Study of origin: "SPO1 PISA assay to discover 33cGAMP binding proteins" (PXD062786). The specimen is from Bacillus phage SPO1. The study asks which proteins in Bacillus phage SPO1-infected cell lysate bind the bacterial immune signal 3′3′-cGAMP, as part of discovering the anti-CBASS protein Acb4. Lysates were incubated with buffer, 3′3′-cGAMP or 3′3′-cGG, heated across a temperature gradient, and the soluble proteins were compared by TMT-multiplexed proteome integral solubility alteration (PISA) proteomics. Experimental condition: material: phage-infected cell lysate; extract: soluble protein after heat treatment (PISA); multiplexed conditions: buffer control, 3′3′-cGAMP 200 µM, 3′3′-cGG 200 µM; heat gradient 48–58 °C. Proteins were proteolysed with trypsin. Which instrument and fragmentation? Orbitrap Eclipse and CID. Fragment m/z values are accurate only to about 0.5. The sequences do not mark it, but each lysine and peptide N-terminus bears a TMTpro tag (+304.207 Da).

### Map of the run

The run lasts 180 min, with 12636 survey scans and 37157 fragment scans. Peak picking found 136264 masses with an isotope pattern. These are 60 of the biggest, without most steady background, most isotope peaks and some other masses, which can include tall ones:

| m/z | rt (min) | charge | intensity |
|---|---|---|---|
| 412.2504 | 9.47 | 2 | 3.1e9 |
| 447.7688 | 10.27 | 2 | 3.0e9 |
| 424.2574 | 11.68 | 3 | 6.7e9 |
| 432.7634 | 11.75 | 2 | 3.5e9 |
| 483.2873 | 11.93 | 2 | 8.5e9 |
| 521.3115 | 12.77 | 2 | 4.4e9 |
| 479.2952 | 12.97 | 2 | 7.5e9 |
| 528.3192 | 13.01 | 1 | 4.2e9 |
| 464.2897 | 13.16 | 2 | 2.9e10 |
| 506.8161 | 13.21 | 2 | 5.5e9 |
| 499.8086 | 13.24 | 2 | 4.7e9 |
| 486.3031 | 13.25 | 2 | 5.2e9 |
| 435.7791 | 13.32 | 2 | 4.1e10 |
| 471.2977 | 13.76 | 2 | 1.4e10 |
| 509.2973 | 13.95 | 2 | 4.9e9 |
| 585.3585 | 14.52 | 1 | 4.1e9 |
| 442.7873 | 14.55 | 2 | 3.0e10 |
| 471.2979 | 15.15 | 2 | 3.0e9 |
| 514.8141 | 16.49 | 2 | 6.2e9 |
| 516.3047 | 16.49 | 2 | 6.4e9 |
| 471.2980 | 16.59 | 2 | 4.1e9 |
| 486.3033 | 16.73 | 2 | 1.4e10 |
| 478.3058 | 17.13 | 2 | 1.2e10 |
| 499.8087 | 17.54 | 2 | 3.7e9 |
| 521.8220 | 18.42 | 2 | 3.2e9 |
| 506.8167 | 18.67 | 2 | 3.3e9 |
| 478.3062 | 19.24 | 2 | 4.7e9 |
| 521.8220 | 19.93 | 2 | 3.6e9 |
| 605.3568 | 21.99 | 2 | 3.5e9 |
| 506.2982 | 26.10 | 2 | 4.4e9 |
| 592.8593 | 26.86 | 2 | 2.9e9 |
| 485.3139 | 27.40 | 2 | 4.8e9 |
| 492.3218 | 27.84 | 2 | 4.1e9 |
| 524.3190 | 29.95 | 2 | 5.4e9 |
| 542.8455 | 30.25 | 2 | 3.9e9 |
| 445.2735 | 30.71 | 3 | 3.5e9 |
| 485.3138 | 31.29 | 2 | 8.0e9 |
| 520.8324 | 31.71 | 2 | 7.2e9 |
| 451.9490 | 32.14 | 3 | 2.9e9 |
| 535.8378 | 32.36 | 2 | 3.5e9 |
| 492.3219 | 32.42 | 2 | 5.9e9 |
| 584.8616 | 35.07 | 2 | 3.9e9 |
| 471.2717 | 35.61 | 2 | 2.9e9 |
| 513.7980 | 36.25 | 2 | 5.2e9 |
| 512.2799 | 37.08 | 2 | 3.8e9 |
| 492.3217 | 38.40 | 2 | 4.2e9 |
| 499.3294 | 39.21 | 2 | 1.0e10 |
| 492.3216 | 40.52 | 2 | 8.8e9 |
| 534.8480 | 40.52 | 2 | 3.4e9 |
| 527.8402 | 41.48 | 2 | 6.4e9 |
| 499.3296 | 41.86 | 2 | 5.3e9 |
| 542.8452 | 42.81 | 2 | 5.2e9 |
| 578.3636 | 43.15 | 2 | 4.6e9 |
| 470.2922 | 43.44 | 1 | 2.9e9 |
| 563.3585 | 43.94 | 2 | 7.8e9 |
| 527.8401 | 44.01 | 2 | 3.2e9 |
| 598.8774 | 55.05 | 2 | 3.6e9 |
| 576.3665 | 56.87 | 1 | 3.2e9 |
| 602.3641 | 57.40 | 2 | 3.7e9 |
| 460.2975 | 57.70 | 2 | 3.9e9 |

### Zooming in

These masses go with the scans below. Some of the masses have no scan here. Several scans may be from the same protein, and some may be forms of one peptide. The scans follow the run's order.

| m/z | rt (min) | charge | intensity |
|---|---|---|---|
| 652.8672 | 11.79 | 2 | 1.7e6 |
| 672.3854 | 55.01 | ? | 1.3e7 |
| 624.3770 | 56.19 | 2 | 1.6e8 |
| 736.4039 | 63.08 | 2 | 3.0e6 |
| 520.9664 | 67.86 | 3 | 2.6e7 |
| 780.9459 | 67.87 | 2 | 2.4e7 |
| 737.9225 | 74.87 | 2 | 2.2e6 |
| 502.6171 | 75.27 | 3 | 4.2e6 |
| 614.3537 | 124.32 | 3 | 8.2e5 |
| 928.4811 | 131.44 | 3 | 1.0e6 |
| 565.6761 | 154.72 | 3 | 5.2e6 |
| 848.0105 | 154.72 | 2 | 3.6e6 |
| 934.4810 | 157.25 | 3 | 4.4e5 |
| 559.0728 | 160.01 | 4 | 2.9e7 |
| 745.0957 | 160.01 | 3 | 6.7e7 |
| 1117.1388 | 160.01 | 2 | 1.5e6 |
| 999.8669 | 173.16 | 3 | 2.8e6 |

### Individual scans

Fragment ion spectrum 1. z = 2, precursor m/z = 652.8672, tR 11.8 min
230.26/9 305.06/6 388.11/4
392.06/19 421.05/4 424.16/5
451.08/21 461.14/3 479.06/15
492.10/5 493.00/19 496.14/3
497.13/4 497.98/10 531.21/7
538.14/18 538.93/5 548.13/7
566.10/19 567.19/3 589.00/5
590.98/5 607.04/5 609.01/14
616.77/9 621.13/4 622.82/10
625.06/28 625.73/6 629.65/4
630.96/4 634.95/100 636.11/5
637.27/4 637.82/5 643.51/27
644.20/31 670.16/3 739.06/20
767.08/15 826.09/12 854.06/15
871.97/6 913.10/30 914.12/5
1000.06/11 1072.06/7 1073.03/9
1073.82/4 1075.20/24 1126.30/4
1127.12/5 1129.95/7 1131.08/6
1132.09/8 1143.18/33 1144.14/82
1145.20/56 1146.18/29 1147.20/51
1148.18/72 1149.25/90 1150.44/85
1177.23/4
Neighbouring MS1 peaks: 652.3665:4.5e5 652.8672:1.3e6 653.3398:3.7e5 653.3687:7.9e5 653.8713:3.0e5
Possible sequences:
* SSSSNSK [0.90]
Fragment annotation:
230.26/9 [none] 305.06/6 [none] 388.11/4 [none]
392.06/19 [b1] 421.05/4 [none] 424.16/5 [none]
451.08/21 [y1 or a2] 461.14/3 [b2-H2O] 479.06/15 [b2]
492.10/5 [none] 493.00/19 [none] 496.14/3 [none]
497.13/4 [none] 497.98/10 [none] 531.21/7 [none]
538.14/18 [y2 or a3] 538.93/5 [none] 548.13/7 [b3-H2O]
566.10/19 [b3] 567.19/3 [b3 13C] 589.00/5 [none]
590.98/5 [none] 607.04/5 [none] 609.01/14 [none]
616.77/9 [none] 621.13/4 [none] 622.82/10 [none]
625.06/28 [a4] 625.73/6 [none] 629.65/4 [none]
630.96/4 [none] 634.95/100 [none] 636.11/5 [none]
637.27/4 [none] 637.82/5 [none] 643.51/27 [precursor-H2O++]
644.20/31 [none] 670.16/3 [none] 739.06/20 [y4]
767.08/15 [b5] 826.09/12 [y5] 854.06/15 [b6]
871.97/6 [none] 913.10/30 [y6] 914.12/5 [y6 13C]
1000.06/11 [none] 1072.06/7 [none] 1073.03/9 [none]
1073.82/4 [none] 1075.20/24 [none] 1126.30/4 [none]
1127.12/5 [none] 1129.95/7 [none] 1131.08/6 [none]
1132.09/8 [none] 1143.18/33 [none] 1144.14/82 [none]
1145.20/56 [none] 1146.18/29 [none] 1147.20/51 [none]
1148.18/72 [none] 1149.25/90 [none] 1150.44/85 [none]
1177.23/4 [none]

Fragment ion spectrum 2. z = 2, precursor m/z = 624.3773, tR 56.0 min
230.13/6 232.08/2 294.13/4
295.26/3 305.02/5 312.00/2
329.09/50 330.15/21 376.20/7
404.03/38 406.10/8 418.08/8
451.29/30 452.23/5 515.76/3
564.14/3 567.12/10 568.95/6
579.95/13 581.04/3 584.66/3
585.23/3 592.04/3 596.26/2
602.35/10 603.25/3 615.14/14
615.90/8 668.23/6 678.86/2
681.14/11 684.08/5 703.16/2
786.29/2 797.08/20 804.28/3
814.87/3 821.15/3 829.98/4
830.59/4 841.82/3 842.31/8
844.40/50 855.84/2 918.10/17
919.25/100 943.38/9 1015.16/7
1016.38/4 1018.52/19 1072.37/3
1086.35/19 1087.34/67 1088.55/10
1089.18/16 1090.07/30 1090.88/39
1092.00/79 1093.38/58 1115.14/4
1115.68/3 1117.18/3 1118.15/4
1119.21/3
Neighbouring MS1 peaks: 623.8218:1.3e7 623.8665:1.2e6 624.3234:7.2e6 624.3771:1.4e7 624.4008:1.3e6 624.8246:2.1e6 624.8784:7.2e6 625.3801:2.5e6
Possible sequences: no reliable match

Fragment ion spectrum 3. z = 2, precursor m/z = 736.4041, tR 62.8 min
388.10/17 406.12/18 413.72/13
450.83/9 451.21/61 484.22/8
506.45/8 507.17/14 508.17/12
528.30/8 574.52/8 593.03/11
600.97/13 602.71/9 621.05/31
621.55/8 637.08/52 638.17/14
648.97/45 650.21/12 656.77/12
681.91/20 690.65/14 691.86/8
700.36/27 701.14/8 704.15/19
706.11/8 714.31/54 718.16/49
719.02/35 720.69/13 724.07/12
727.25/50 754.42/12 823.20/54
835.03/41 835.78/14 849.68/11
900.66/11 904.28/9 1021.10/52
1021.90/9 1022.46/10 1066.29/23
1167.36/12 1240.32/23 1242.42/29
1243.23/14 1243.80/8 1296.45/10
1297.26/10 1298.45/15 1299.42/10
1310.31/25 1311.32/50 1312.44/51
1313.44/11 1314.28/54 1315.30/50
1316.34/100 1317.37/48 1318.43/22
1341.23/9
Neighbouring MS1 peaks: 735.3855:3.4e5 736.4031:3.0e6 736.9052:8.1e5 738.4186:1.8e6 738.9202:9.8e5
Possible sequences:
* TGGEGEWK [0.90]
Fragment annotation:
388.10/17 [none] 406.12/18 [b1] 413.72/13 [none]
450.83/9 [none] 451.21/61 [y1] 484.22/8 [none]
506.45/8 [none] 507.17/14 [none] 508.17/12 [none]
528.30/8 [none] 574.52/8 [none] 593.03/11 [none]
600.97/13 [none] 602.71/9 [none] 621.05/31 [none]
621.55/8 [none] 637.08/52 [y2] 638.17/14 [y2 13C]
648.97/45 [b4] 650.21/12 [none] 656.77/12 [none]
681.91/20 [none] 690.65/14 [none] 691.86/8 [none]
700.36/27 [none] 701.14/8 [none] 704.15/19 [none]
706.11/8 [b5] 714.31/54 [none] 718.16/49 [none]
719.02/35 [none] 720.69/13 [none] 724.07/12 [none]
727.25/50 [precursor-H2O++] 754.42/12 [none] 823.20/54 [y4]
835.03/41 [b6] 835.78/14 [none] 849.68/11 [none]
900.66/11 [none] 904.28/9 [none] 1021.10/52 [b7]
1021.90/9 [none] 1022.46/10 [none] 1066.29/23 [y7]
1167.36/12 [none] 1240.32/23 [none] 1242.42/29 [none]
1243.23/14 [none] 1243.80/8 [none] 1296.45/10 [none]
1297.26/10 [none] 1298.45/15 [none] 1299.42/10 [none]
1310.31/25 [none] 1311.32/50 [none] 1312.44/51 [none]
1313.44/11 [none] 1314.28/54 [none] 1315.30/50 [none]
1316.34/100 [none] 1317.37/48 [none] 1318.43/22 [none]
1341.23/9 [none]

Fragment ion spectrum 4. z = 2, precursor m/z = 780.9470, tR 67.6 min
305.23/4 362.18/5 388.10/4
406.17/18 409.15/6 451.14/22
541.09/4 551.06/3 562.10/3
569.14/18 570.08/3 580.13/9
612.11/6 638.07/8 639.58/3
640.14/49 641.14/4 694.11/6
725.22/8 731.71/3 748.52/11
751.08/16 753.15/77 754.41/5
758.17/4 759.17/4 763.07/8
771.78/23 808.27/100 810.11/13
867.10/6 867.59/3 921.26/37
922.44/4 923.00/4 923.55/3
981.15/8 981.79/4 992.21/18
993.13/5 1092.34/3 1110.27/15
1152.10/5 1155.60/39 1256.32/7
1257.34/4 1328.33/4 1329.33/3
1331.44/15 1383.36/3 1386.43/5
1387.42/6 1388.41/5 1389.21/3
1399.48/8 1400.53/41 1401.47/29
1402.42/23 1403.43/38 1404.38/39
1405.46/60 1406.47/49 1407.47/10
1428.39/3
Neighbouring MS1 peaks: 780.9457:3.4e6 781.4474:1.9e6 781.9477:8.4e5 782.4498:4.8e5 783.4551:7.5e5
Possible sequences:
* TYAIGGNEK [0.99]
Fragment annotation:
305.23/4 [none] 362.18/5 [none] 388.10/4 [none]
406.17/18 [b1] 409.15/6 [none] 451.14/22 [y1]
541.09/4 [a2] 551.06/3 [b2-H2O] 562.10/3 [y2-H2O]
569.14/18 [b2] 570.08/3 [b2 13C] 580.13/9 [y2]
612.11/6 [a3] 638.07/8 [none] 639.58/3 [none]
640.14/49 [b3] 641.14/4 [b3 13C] 694.11/6 [y3]
725.22/8 [a4] 731.71/3 [none] 748.52/11 [none]
751.08/16 [y4] 753.15/77 [b4] 754.41/5 [none]
758.17/4 [none] 759.17/4 [none] 763.07/8 [none]
771.78/23 [precursor-H2O++] 808.27/100 [y5] 810.11/13 [b5]
867.10/6 [b6] 867.59/3 [none] 921.26/37 [y6]
922.44/4 [y6 13C] 923.00/4 [none] 923.55/3 [none]
981.15/8 [b7] 981.79/4 [none] 992.21/18 [y7]
993.13/5 [y7 13C] 1092.34/3 [b8-H2O] 1110.27/15 [b8]
1152.10/5 [none] 1155.60/39 [y8] 1256.32/7 [none]
1257.34/4 [none] 1328.33/4 [none] 1329.33/3 [none]
1331.44/15 [none] 1383.36/3 [none] 1386.43/5 [none]
1387.42/6 [none] 1388.41/5 [none] 1389.21/3 [none]
1399.48/8 [none] 1400.53/41 [none] 1401.47/29 [none]
1402.42/23 [none] 1403.43/38 [none] 1404.38/39 [none]
1405.46/60 [none] 1406.47/49 [none] 1407.47/10 [none]
1428.39/3 [none]

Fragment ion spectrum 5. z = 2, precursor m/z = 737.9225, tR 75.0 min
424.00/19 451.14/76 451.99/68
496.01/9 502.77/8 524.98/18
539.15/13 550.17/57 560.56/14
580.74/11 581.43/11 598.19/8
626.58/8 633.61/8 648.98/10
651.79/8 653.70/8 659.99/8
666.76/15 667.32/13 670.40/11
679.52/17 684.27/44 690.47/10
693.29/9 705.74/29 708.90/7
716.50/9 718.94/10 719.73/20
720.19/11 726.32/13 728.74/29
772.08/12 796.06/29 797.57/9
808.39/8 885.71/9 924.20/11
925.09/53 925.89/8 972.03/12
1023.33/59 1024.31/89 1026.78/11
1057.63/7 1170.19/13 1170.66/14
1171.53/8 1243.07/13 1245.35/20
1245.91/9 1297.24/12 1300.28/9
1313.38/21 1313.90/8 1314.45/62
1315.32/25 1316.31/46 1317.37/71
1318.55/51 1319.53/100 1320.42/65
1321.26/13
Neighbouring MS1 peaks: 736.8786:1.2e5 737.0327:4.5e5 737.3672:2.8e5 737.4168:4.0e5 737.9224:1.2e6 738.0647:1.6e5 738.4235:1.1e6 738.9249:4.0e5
Possible sequences:
* FSQEEVK [0.99]
Fragment annotation:
424.00/19 [a1] 451.14/76 [y1] 451.99/68 [none]
496.01/9 [none] 502.77/8 [none] 524.98/18 [none]
539.15/13 [b2] 550.17/57 [y2] 560.56/14 [none]
580.74/11 [none] 581.43/11 [none] 598.19/8 [none]
626.58/8 [none] 633.61/8 [none] 648.98/10 [none]
651.79/8 [none] 653.70/8 [none] 659.99/8 [none]
666.76/15 [none] 667.32/13 [b3] 670.40/11 [none]
679.52/17 [none] 684.27/44 [none] 690.47/10 [none]
693.29/9 [none] 705.74/29 [none] 708.90/7 [none]
716.50/9 [none] 718.94/10 [none] 719.73/20 [none]
720.19/11 [none] 726.32/13 [none] 728.74/29 [precursor-H2O++]
772.08/12 [none] 796.06/29 [b4] 797.57/9 [none]
808.39/8 [y4] 885.71/9 [none] 924.20/11 [none]
925.09/53 [b5] 925.89/8 [b5 13C] 972.03/12 [none]
1023.33/59 [y6] 1024.31/89 [b6] 1026.78/11 [none]
1057.63/7 [none] 1170.19/13 [none] 1170.66/14 [none]
1171.53/8 [none] 1243.07/13 [none] 1245.35/20 [none]
1245.91/9 [none] 1297.24/12 [none] 1300.28/9 [none]
1313.38/21 [none] 1313.90/8 [none] 1314.45/62 [none]
1315.32/25 [none] 1316.31/46 [none] 1317.37/71 [none]
1318.55/51 [none] 1319.53/100 [none] 1320.42/65 [none]
1321.26/13 [none]

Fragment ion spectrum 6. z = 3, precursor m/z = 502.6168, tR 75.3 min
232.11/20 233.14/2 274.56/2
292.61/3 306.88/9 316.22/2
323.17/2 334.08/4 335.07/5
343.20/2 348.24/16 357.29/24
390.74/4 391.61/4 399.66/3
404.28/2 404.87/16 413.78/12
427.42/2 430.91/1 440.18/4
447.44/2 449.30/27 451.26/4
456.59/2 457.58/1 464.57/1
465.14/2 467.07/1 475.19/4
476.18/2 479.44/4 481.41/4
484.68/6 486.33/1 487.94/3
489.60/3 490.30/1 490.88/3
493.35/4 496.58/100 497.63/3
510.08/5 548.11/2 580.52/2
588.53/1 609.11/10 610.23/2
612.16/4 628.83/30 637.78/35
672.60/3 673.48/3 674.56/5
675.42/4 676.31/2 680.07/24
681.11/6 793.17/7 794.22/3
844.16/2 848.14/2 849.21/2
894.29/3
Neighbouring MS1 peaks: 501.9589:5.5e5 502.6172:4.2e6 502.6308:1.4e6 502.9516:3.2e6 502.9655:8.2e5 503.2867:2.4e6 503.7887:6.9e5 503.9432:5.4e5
Possible sequences:
* IGHTIAVYDGR [0.99]
Fragment annotation:
232.11/20 [y2] 233.14/2 [none] 274.56/2 [none]
292.61/3 [none] 306.88/9 [b3++] 316.22/2 [none]
323.17/2 [none] 334.08/4 [none] 335.07/5 [none]
343.20/2 [none] 348.24/16 [b4-H2O++] 357.29/24 [b4++]
390.74/4 [none] 391.61/4 [none] 399.66/3 [none]
404.28/2 [none] 404.87/16 [b5-H2O++] 413.78/12 [b5++]
427.42/2 [none] 430.91/1 [none] 440.18/4 [none]
447.44/2 [none] 449.30/27 [b6++] 451.26/4 [none]
456.59/2 [none] 457.58/1 [none] 464.57/1 [none]
465.14/2 [none] 467.07/1 [none] 475.19/4 [b2]
476.18/2 [none] 479.44/4 [none] 481.41/4 [none]
484.68/6 [none] 486.33/1 [none] 487.94/3 [none]
489.60/3 [none] 490.30/1 [none] 490.88/3 [none]
493.35/4 [none] 496.58/100 [precursor-H2O+++] 497.63/3 [none]
510.08/5 [y4] 548.11/2 [none] 580.52/2 [none]
588.53/1 [none] 609.11/10 [y5] 610.23/2 [y5 13C]
612.16/4 [b3] 628.83/30 [b9-H2O++] 637.78/35 [b9++]
672.60/3 [none] 673.48/3 [none] 674.56/5 [none]
675.42/4 [none] 676.31/2 [none] 680.07/24 [y6]
681.11/6 [y6 13C] 793.17/7 [y7] 794.22/3 [y7 13C]
844.16/2 [none] 848.14/2 [none] 849.21/2 [none]
894.29/3 [y8]

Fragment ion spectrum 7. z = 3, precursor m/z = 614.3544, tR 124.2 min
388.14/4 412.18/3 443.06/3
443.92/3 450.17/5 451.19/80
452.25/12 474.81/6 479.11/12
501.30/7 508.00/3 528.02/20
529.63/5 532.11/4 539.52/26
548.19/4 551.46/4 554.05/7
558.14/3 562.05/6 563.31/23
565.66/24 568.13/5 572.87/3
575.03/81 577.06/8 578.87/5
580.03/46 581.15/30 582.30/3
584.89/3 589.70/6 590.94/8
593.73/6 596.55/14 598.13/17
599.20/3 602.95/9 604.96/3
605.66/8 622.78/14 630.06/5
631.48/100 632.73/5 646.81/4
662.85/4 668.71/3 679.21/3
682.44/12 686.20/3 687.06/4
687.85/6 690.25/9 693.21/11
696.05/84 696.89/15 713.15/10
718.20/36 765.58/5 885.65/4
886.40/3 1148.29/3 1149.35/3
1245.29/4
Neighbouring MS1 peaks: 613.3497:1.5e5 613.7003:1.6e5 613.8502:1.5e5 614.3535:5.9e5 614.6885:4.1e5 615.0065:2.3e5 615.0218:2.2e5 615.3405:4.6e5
Possible sequences:
* SLASGDLEAIEK [0.90]
Fragment annotation:
388.14/4 [none] 412.18/3 [none] 443.06/3 [none]
443.92/3 [none] 450.17/5 [none] 451.19/80 [y1]
452.25/12 [y1 13C] 474.81/6 [none] 479.11/12 [none]
501.30/7 [none] 508.00/3 [none] 528.02/20 [none]
529.63/5 [none] 532.11/4 [none] 539.52/26 [b8++]
548.19/4 [a3] 551.46/4 [none] 554.05/7 [none]
558.14/3 [b3-H2O] 562.05/6 [none] 563.31/23 [none]
565.66/24 [b9-H2O++] 568.13/5 [none] 572.87/3 [none]
575.03/81 [b9++] 577.06/8 [none] 578.87/5 [none]
580.03/46 [y2] 581.15/30 [none] 582.30/3 [none]
584.89/3 [none] 589.70/6 [y8++] 590.94/8 [none]
593.73/6 [none] 596.55/14 [none] 598.13/17 [none]
599.20/3 [none] 602.95/9 [none] 604.96/3 [none]
605.66/8 [none] 622.78/14 [b10-H2O++ or b10-NH3++] 630.06/5 [none]
631.48/100 [b10++] 632.73/5 [none] 646.81/4 [none]
662.85/4 [none] 668.71/3 [y10++] 679.21/3 [none]
682.44/12 [none] 686.20/3 [none] 687.06/4 [none]
687.85/6 [none] 690.25/9 [none] 693.21/11 [y3]
696.05/84 [b11++] 696.89/15 [none] 713.15/10 [none]
718.20/36 [none] 765.58/5 [none] 885.65/4 [none]
886.40/3 [none] 1148.29/3 [b9] 1149.35/3 [none]
1245.29/4 [none]

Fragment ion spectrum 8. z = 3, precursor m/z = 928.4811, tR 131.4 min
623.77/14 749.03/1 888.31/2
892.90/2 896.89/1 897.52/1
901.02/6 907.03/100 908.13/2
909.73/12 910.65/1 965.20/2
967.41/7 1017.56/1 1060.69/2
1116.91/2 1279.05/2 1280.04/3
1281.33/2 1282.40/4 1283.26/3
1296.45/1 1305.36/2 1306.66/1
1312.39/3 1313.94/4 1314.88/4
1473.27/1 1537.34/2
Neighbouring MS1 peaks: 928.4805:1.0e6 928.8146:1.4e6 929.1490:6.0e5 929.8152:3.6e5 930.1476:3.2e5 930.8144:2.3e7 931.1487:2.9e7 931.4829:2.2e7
Possible sequences:
* M[+15.9949]VIADDSGLSIDNLGGRPGVYSAR [0.90]
Fragment annotation:
623.77/14 [y12++] 749.03/1 [none] 888.31/2 [y8-NH3]
892.90/2 [none] 896.89/1 [none] 897.52/1 [none]
901.02/6 [none] 907.03/100 [none] 908.13/2 [none]
909.73/12 [y18++] 910.65/1 [none] 965.20/2 [none]
967.41/7 [y19++] 1017.56/1 [none] 1060.69/2 [none]
1116.91/2 [none] 1279.05/2 [none] 1280.04/3 [none]
1281.33/2 [a10] 1282.40/4 [none] 1283.26/3 [none]
1296.45/1 [none] 1305.36/2 [none] 1306.66/1 [none]
1312.39/3 [none] 1313.94/4 [none] 1314.88/4 [none]
1473.27/1 [none] 1537.34/2 [none]

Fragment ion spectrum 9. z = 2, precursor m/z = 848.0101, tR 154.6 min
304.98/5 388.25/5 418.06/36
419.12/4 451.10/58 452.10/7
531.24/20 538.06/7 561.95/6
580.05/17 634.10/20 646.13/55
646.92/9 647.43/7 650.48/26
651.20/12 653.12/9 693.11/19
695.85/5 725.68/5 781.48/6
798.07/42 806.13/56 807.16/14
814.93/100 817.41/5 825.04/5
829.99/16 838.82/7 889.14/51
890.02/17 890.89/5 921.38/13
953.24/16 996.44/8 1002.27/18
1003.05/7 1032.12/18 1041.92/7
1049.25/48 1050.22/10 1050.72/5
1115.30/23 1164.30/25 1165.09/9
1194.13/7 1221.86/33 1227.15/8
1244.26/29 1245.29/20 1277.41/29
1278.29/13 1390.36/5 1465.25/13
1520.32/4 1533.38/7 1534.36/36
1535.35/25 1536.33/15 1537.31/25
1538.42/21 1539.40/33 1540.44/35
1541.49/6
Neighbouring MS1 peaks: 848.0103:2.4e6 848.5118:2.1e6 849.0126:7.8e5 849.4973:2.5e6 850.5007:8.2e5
Possible sequences:
* LIDQDLLEK [0.99]
Fragment annotation:
304.98/5 [none] 388.25/5 [none] 418.06/36 [b1]
419.12/4 [b1 13C] 451.10/58 [y1] 452.10/7 [y1 13C]
531.24/20 [b2] 538.06/7 [none] 561.95/6 [y2-H2O]
580.05/17 [y2] 634.10/20 [none] 646.13/55 [b3]
646.92/9 [none] 647.43/7 [none] 650.48/26 [none]
651.20/12 [none] 653.12/9 [none] 693.11/19 [y3]
695.85/5 [none] 725.68/5 [none] 781.48/6 [none]
798.07/42 [none] 806.13/56 [y4] 807.16/14 [y4 13C]
814.93/100 [none] 817.41/5 [none] 825.04/5 [none]
829.99/16 [none] 838.82/7 [precursor-H2O++] 889.14/51 [b5]
890.02/17 [b5 13C] 890.89/5 [none] 921.38/13 [y5]
953.24/16 [none] 996.44/8 [none] 1002.27/18 [b6]
1003.05/7 [none] 1032.12/18 [none] 1041.92/7 [none]
1049.25/48 [y6] 1050.22/10 [y6 13C] 1050.72/5 [none]
1115.30/23 [b7] 1164.30/25 [y7] 1165.09/9 [none]
1194.13/7 [none] 1221.86/33 [none] 1227.15/8 [none]
1244.26/29 [b8] 1245.29/20 [b8 13C] 1277.41/29 [y8]
1278.29/13 [y8 13C] 1390.36/5 [none] 1465.25/13 [none]
1520.32/4 [none] 1533.38/7 [none] 1534.36/36 [none]
1535.35/25 [none] 1536.33/15 [none] 1537.31/25 [none]
1538.42/21 [none] 1539.40/33 [none] 1540.44/35 [none]
1541.49/6 [none]

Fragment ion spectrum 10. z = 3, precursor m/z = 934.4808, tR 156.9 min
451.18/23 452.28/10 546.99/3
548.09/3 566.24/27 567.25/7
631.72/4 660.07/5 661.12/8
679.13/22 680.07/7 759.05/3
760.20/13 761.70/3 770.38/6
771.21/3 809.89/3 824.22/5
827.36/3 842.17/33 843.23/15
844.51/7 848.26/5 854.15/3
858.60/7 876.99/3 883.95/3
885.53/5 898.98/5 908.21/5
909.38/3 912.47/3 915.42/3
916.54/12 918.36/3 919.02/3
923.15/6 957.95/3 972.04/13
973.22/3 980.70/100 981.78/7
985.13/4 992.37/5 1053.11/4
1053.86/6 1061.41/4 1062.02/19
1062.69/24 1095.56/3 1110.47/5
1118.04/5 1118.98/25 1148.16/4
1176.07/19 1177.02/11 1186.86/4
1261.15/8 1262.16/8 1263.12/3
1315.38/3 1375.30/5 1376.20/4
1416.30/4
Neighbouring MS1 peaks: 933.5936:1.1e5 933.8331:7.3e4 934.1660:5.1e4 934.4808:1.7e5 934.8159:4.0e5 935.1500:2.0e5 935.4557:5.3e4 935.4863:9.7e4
Possible sequences:
* M[+15.9949]YLQEYINDQNQVYLDK [0.99]
Fragment annotation:
451.18/23 [y1] 452.28/10 [none] 546.99/3 [none]
548.09/3 [none] 566.24/27 [y2] 567.25/7 [y2 13C]
631.72/4 [none] 660.07/5 [none] 661.12/8 [y3-H2O]
679.13/22 [y3] 680.07/7 [y3 13C] 759.05/3 [none]
760.20/13 [none] 761.70/3 [none] 770.38/6 [none]
771.21/3 [none] 809.89/3 [b10++] 824.22/5 [none]
827.36/3 [y11++] 842.17/33 [y4] 843.23/15 [y4 13C]
844.51/7 [none] 848.26/5 [none] 854.15/3 [none]
858.60/7 [none] 876.99/3 [none] 883.95/3 [none]
885.53/5 [none] 898.98/5 [none] 908.21/5 [none]
909.38/3 [none] 912.47/3 [none] 915.42/3 [none]
916.54/12 [none] 918.36/3 [none] 919.02/3 [none]
923.15/6 [none] 957.95/3 [none] 972.04/13 [none]
973.22/3 [none] 980.70/100 [b13++] 981.78/7 [none]
985.13/4 [none] 992.37/5 [none] 1053.11/4 [none]
1053.86/6 [none] 1061.41/4 [none] 1062.02/19 [b14++]
1062.69/24 [none] 1095.56/3 [none] 1110.47/5 [none]
1118.04/5 [none] 1118.98/25 [b15++] 1148.16/4 [none]
1176.07/19 [b16++] 1177.02/11 [none] 1186.86/4 [none]
1261.15/8 [none] 1262.16/8 [none] 1263.12/3 [none]
1315.38/3 [none] 1375.30/5 [none] 1376.20/4 [none]
1416.30/4 [none]

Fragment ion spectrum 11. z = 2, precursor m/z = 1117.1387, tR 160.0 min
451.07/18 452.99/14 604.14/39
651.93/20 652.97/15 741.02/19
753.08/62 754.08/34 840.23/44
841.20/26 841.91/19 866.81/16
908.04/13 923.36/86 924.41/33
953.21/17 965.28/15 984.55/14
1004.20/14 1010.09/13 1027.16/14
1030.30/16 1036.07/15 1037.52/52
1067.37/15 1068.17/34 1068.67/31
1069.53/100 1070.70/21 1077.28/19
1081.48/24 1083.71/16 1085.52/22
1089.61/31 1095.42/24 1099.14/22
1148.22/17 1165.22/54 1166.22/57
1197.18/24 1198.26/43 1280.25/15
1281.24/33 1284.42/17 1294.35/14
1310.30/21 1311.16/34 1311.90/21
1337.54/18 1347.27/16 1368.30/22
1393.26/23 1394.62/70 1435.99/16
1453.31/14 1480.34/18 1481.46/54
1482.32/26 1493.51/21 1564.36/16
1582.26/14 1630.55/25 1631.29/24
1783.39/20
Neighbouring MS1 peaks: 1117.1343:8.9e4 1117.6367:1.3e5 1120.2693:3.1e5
Possible sequences:
* VAEHVLDEIGITSNK [0.99]
Fragment annotation:
451.07/18 [y1] 452.99/14 [none] 604.14/39 [b3]
651.93/20 [y3] 652.97/15 [none] 741.02/19 [b4 or b11++]
753.08/62 [y4] 754.08/34 [y4 13C] 840.23/44 [b5]
841.20/26 [b5 13C] 841.91/19 [none] 866.81/16 [none]
908.04/13 [none] 923.36/86 [y6] 924.41/33 [y6 13C]
953.21/17 [b6] 965.28/15 [none] 984.55/14 [none]
1004.20/14 [none] 1010.09/13 [none] 1027.16/14 [none]
1030.30/16 [none] 1036.07/15 [none] 1037.52/52 [none]
1067.37/15 [none] 1068.17/34 [b7] 1068.67/31 [none]
1069.53/100 [none] 1070.70/21 [none] 1077.28/19 [none]
1081.48/24 [none] 1083.71/16 [none] 1085.52/22 [none]
1089.61/31 [none] 1095.42/24 [none] 1099.14/22 [none]
1148.22/17 [none] 1165.22/54 [y8] 1166.22/57 [none]
1197.18/24 [none] 1198.26/43 [none] 1280.25/15 [y9]
1281.24/33 [none] 1284.42/17 [none] 1294.35/14 [none]
1310.30/21 [b9] 1311.16/34 [none] 1311.90/21 [none]
1337.54/18 [none] 1347.27/16 [none] 1368.30/22 [none]
1393.26/23 [none] 1394.62/70 [none] 1435.99/16 [none]
1453.31/14 [none] 1480.34/18 [none] 1481.46/54 [none]
1482.32/26 [none] 1493.51/21 [none] 1564.36/16 [none]
1582.26/14 [none] 1630.55/25 [none] 1631.29/24 [none]
1783.39/20 [none]

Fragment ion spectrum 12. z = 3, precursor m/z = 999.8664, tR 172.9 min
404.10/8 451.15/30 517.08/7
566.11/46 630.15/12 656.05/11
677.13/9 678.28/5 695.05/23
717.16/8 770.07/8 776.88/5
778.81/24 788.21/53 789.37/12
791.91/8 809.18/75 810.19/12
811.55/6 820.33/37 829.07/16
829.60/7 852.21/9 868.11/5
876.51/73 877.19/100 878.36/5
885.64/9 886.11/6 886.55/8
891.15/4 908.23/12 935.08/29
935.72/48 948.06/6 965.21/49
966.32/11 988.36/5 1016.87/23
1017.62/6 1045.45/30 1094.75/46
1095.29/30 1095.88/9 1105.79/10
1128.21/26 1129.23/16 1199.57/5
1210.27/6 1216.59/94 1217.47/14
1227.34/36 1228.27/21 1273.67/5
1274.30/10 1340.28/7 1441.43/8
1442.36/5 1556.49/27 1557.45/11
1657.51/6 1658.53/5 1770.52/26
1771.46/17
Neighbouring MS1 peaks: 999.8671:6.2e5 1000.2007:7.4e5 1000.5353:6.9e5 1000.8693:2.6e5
Possible sequences:
* VIISAPANEEDITIVM[+31.9898]GVNEDK [0.90]
Fragment annotation:
404.10/8 [b1] 451.15/30 [y1] 517.08/7 [b2]
566.11/46 [y2] 630.15/12 [b3] 656.05/11 [none]
677.13/9 [y3-H2O] 678.28/5 [y3-H2O 13C] 695.05/23 [y3]
717.16/8 [b4] 770.07/8 [none] 776.88/5 [none]
778.81/24 [b12++] 788.21/53 [b5] 789.37/12 [b5 13C]
791.91/8 [none] 809.18/75 [y4] 810.19/12 [y4 13C]
811.55/6 [none] 820.33/37 [b13-H2O++] 829.07/16 [b13++]
829.60/7 [none] 852.21/9 [none] 868.11/5 [none]
876.51/73 [b14-H2O++] 877.19/100 [none] 878.36/5 [none]
885.64/9 [b14++] 886.11/6 [none] 886.55/8 [none]
891.15/4 [none] 908.23/12 [y5] 935.08/29 [none]
935.72/48 [b15++] 948.06/6 [y6-NH3] 965.21/49 [y6]
966.32/11 [y6 13C] 988.36/5 [none] 1016.87/23 [b16++]
1017.62/6 [none] 1045.45/30 [b17++] 1094.75/46 [b18++]
1095.29/30 [none] 1095.88/9 [none] 1105.79/10 [y17++]
1128.21/26 [y7] 1129.23/16 [y7 13C] 1199.57/5 [b9]
1210.27/6 [y8-NH3] 1216.59/94 [b20++] 1217.47/14 [none]
1227.34/36 [y8] 1228.27/21 [y8 13C] 1273.67/5 [none]
1274.30/10 [b21++] 1340.28/7 [y9] 1441.43/8 [y10]
1442.36/5 [y10 13C] 1556.49/27 [b12] 1557.45/11 [b12 13C]
1657.51/6 [b13] 1658.53/5 [b13 13C] 1770.52/26 [b14]
1771.46/17 [b14 13C]

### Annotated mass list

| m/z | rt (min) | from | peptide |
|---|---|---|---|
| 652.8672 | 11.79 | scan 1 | SSSSNSK |
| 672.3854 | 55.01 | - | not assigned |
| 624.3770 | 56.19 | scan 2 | not assigned |
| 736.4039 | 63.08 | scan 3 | TGGEGEWK |
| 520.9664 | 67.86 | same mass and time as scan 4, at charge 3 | TYAIGGNEK |
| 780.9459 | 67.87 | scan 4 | TYAIGGNEK |
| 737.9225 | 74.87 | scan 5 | FSQEEVK |
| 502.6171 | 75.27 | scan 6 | IGHTIAVYDGR |
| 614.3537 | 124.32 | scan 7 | SLASGDLEAIEK |
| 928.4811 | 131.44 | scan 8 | M[+15.9949]VIADDSGLSIDNLGGRPGVYSAR |
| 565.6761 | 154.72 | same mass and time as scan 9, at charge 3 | LIDQDLLEK |
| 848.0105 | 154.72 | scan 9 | LIDQDLLEK |
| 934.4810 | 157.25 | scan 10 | M[+15.9949]YLQEYINDQNQVYLDK |
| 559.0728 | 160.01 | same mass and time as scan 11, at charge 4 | VAEHVLDEIGITSNK |
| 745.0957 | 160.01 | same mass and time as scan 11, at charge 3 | VAEHVLDEIGITSNK |
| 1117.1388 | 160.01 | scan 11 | VAEHVLDEIGITSNK |
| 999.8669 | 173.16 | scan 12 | VIISAPANEEDITIVM[+31.9898]GVNEDK |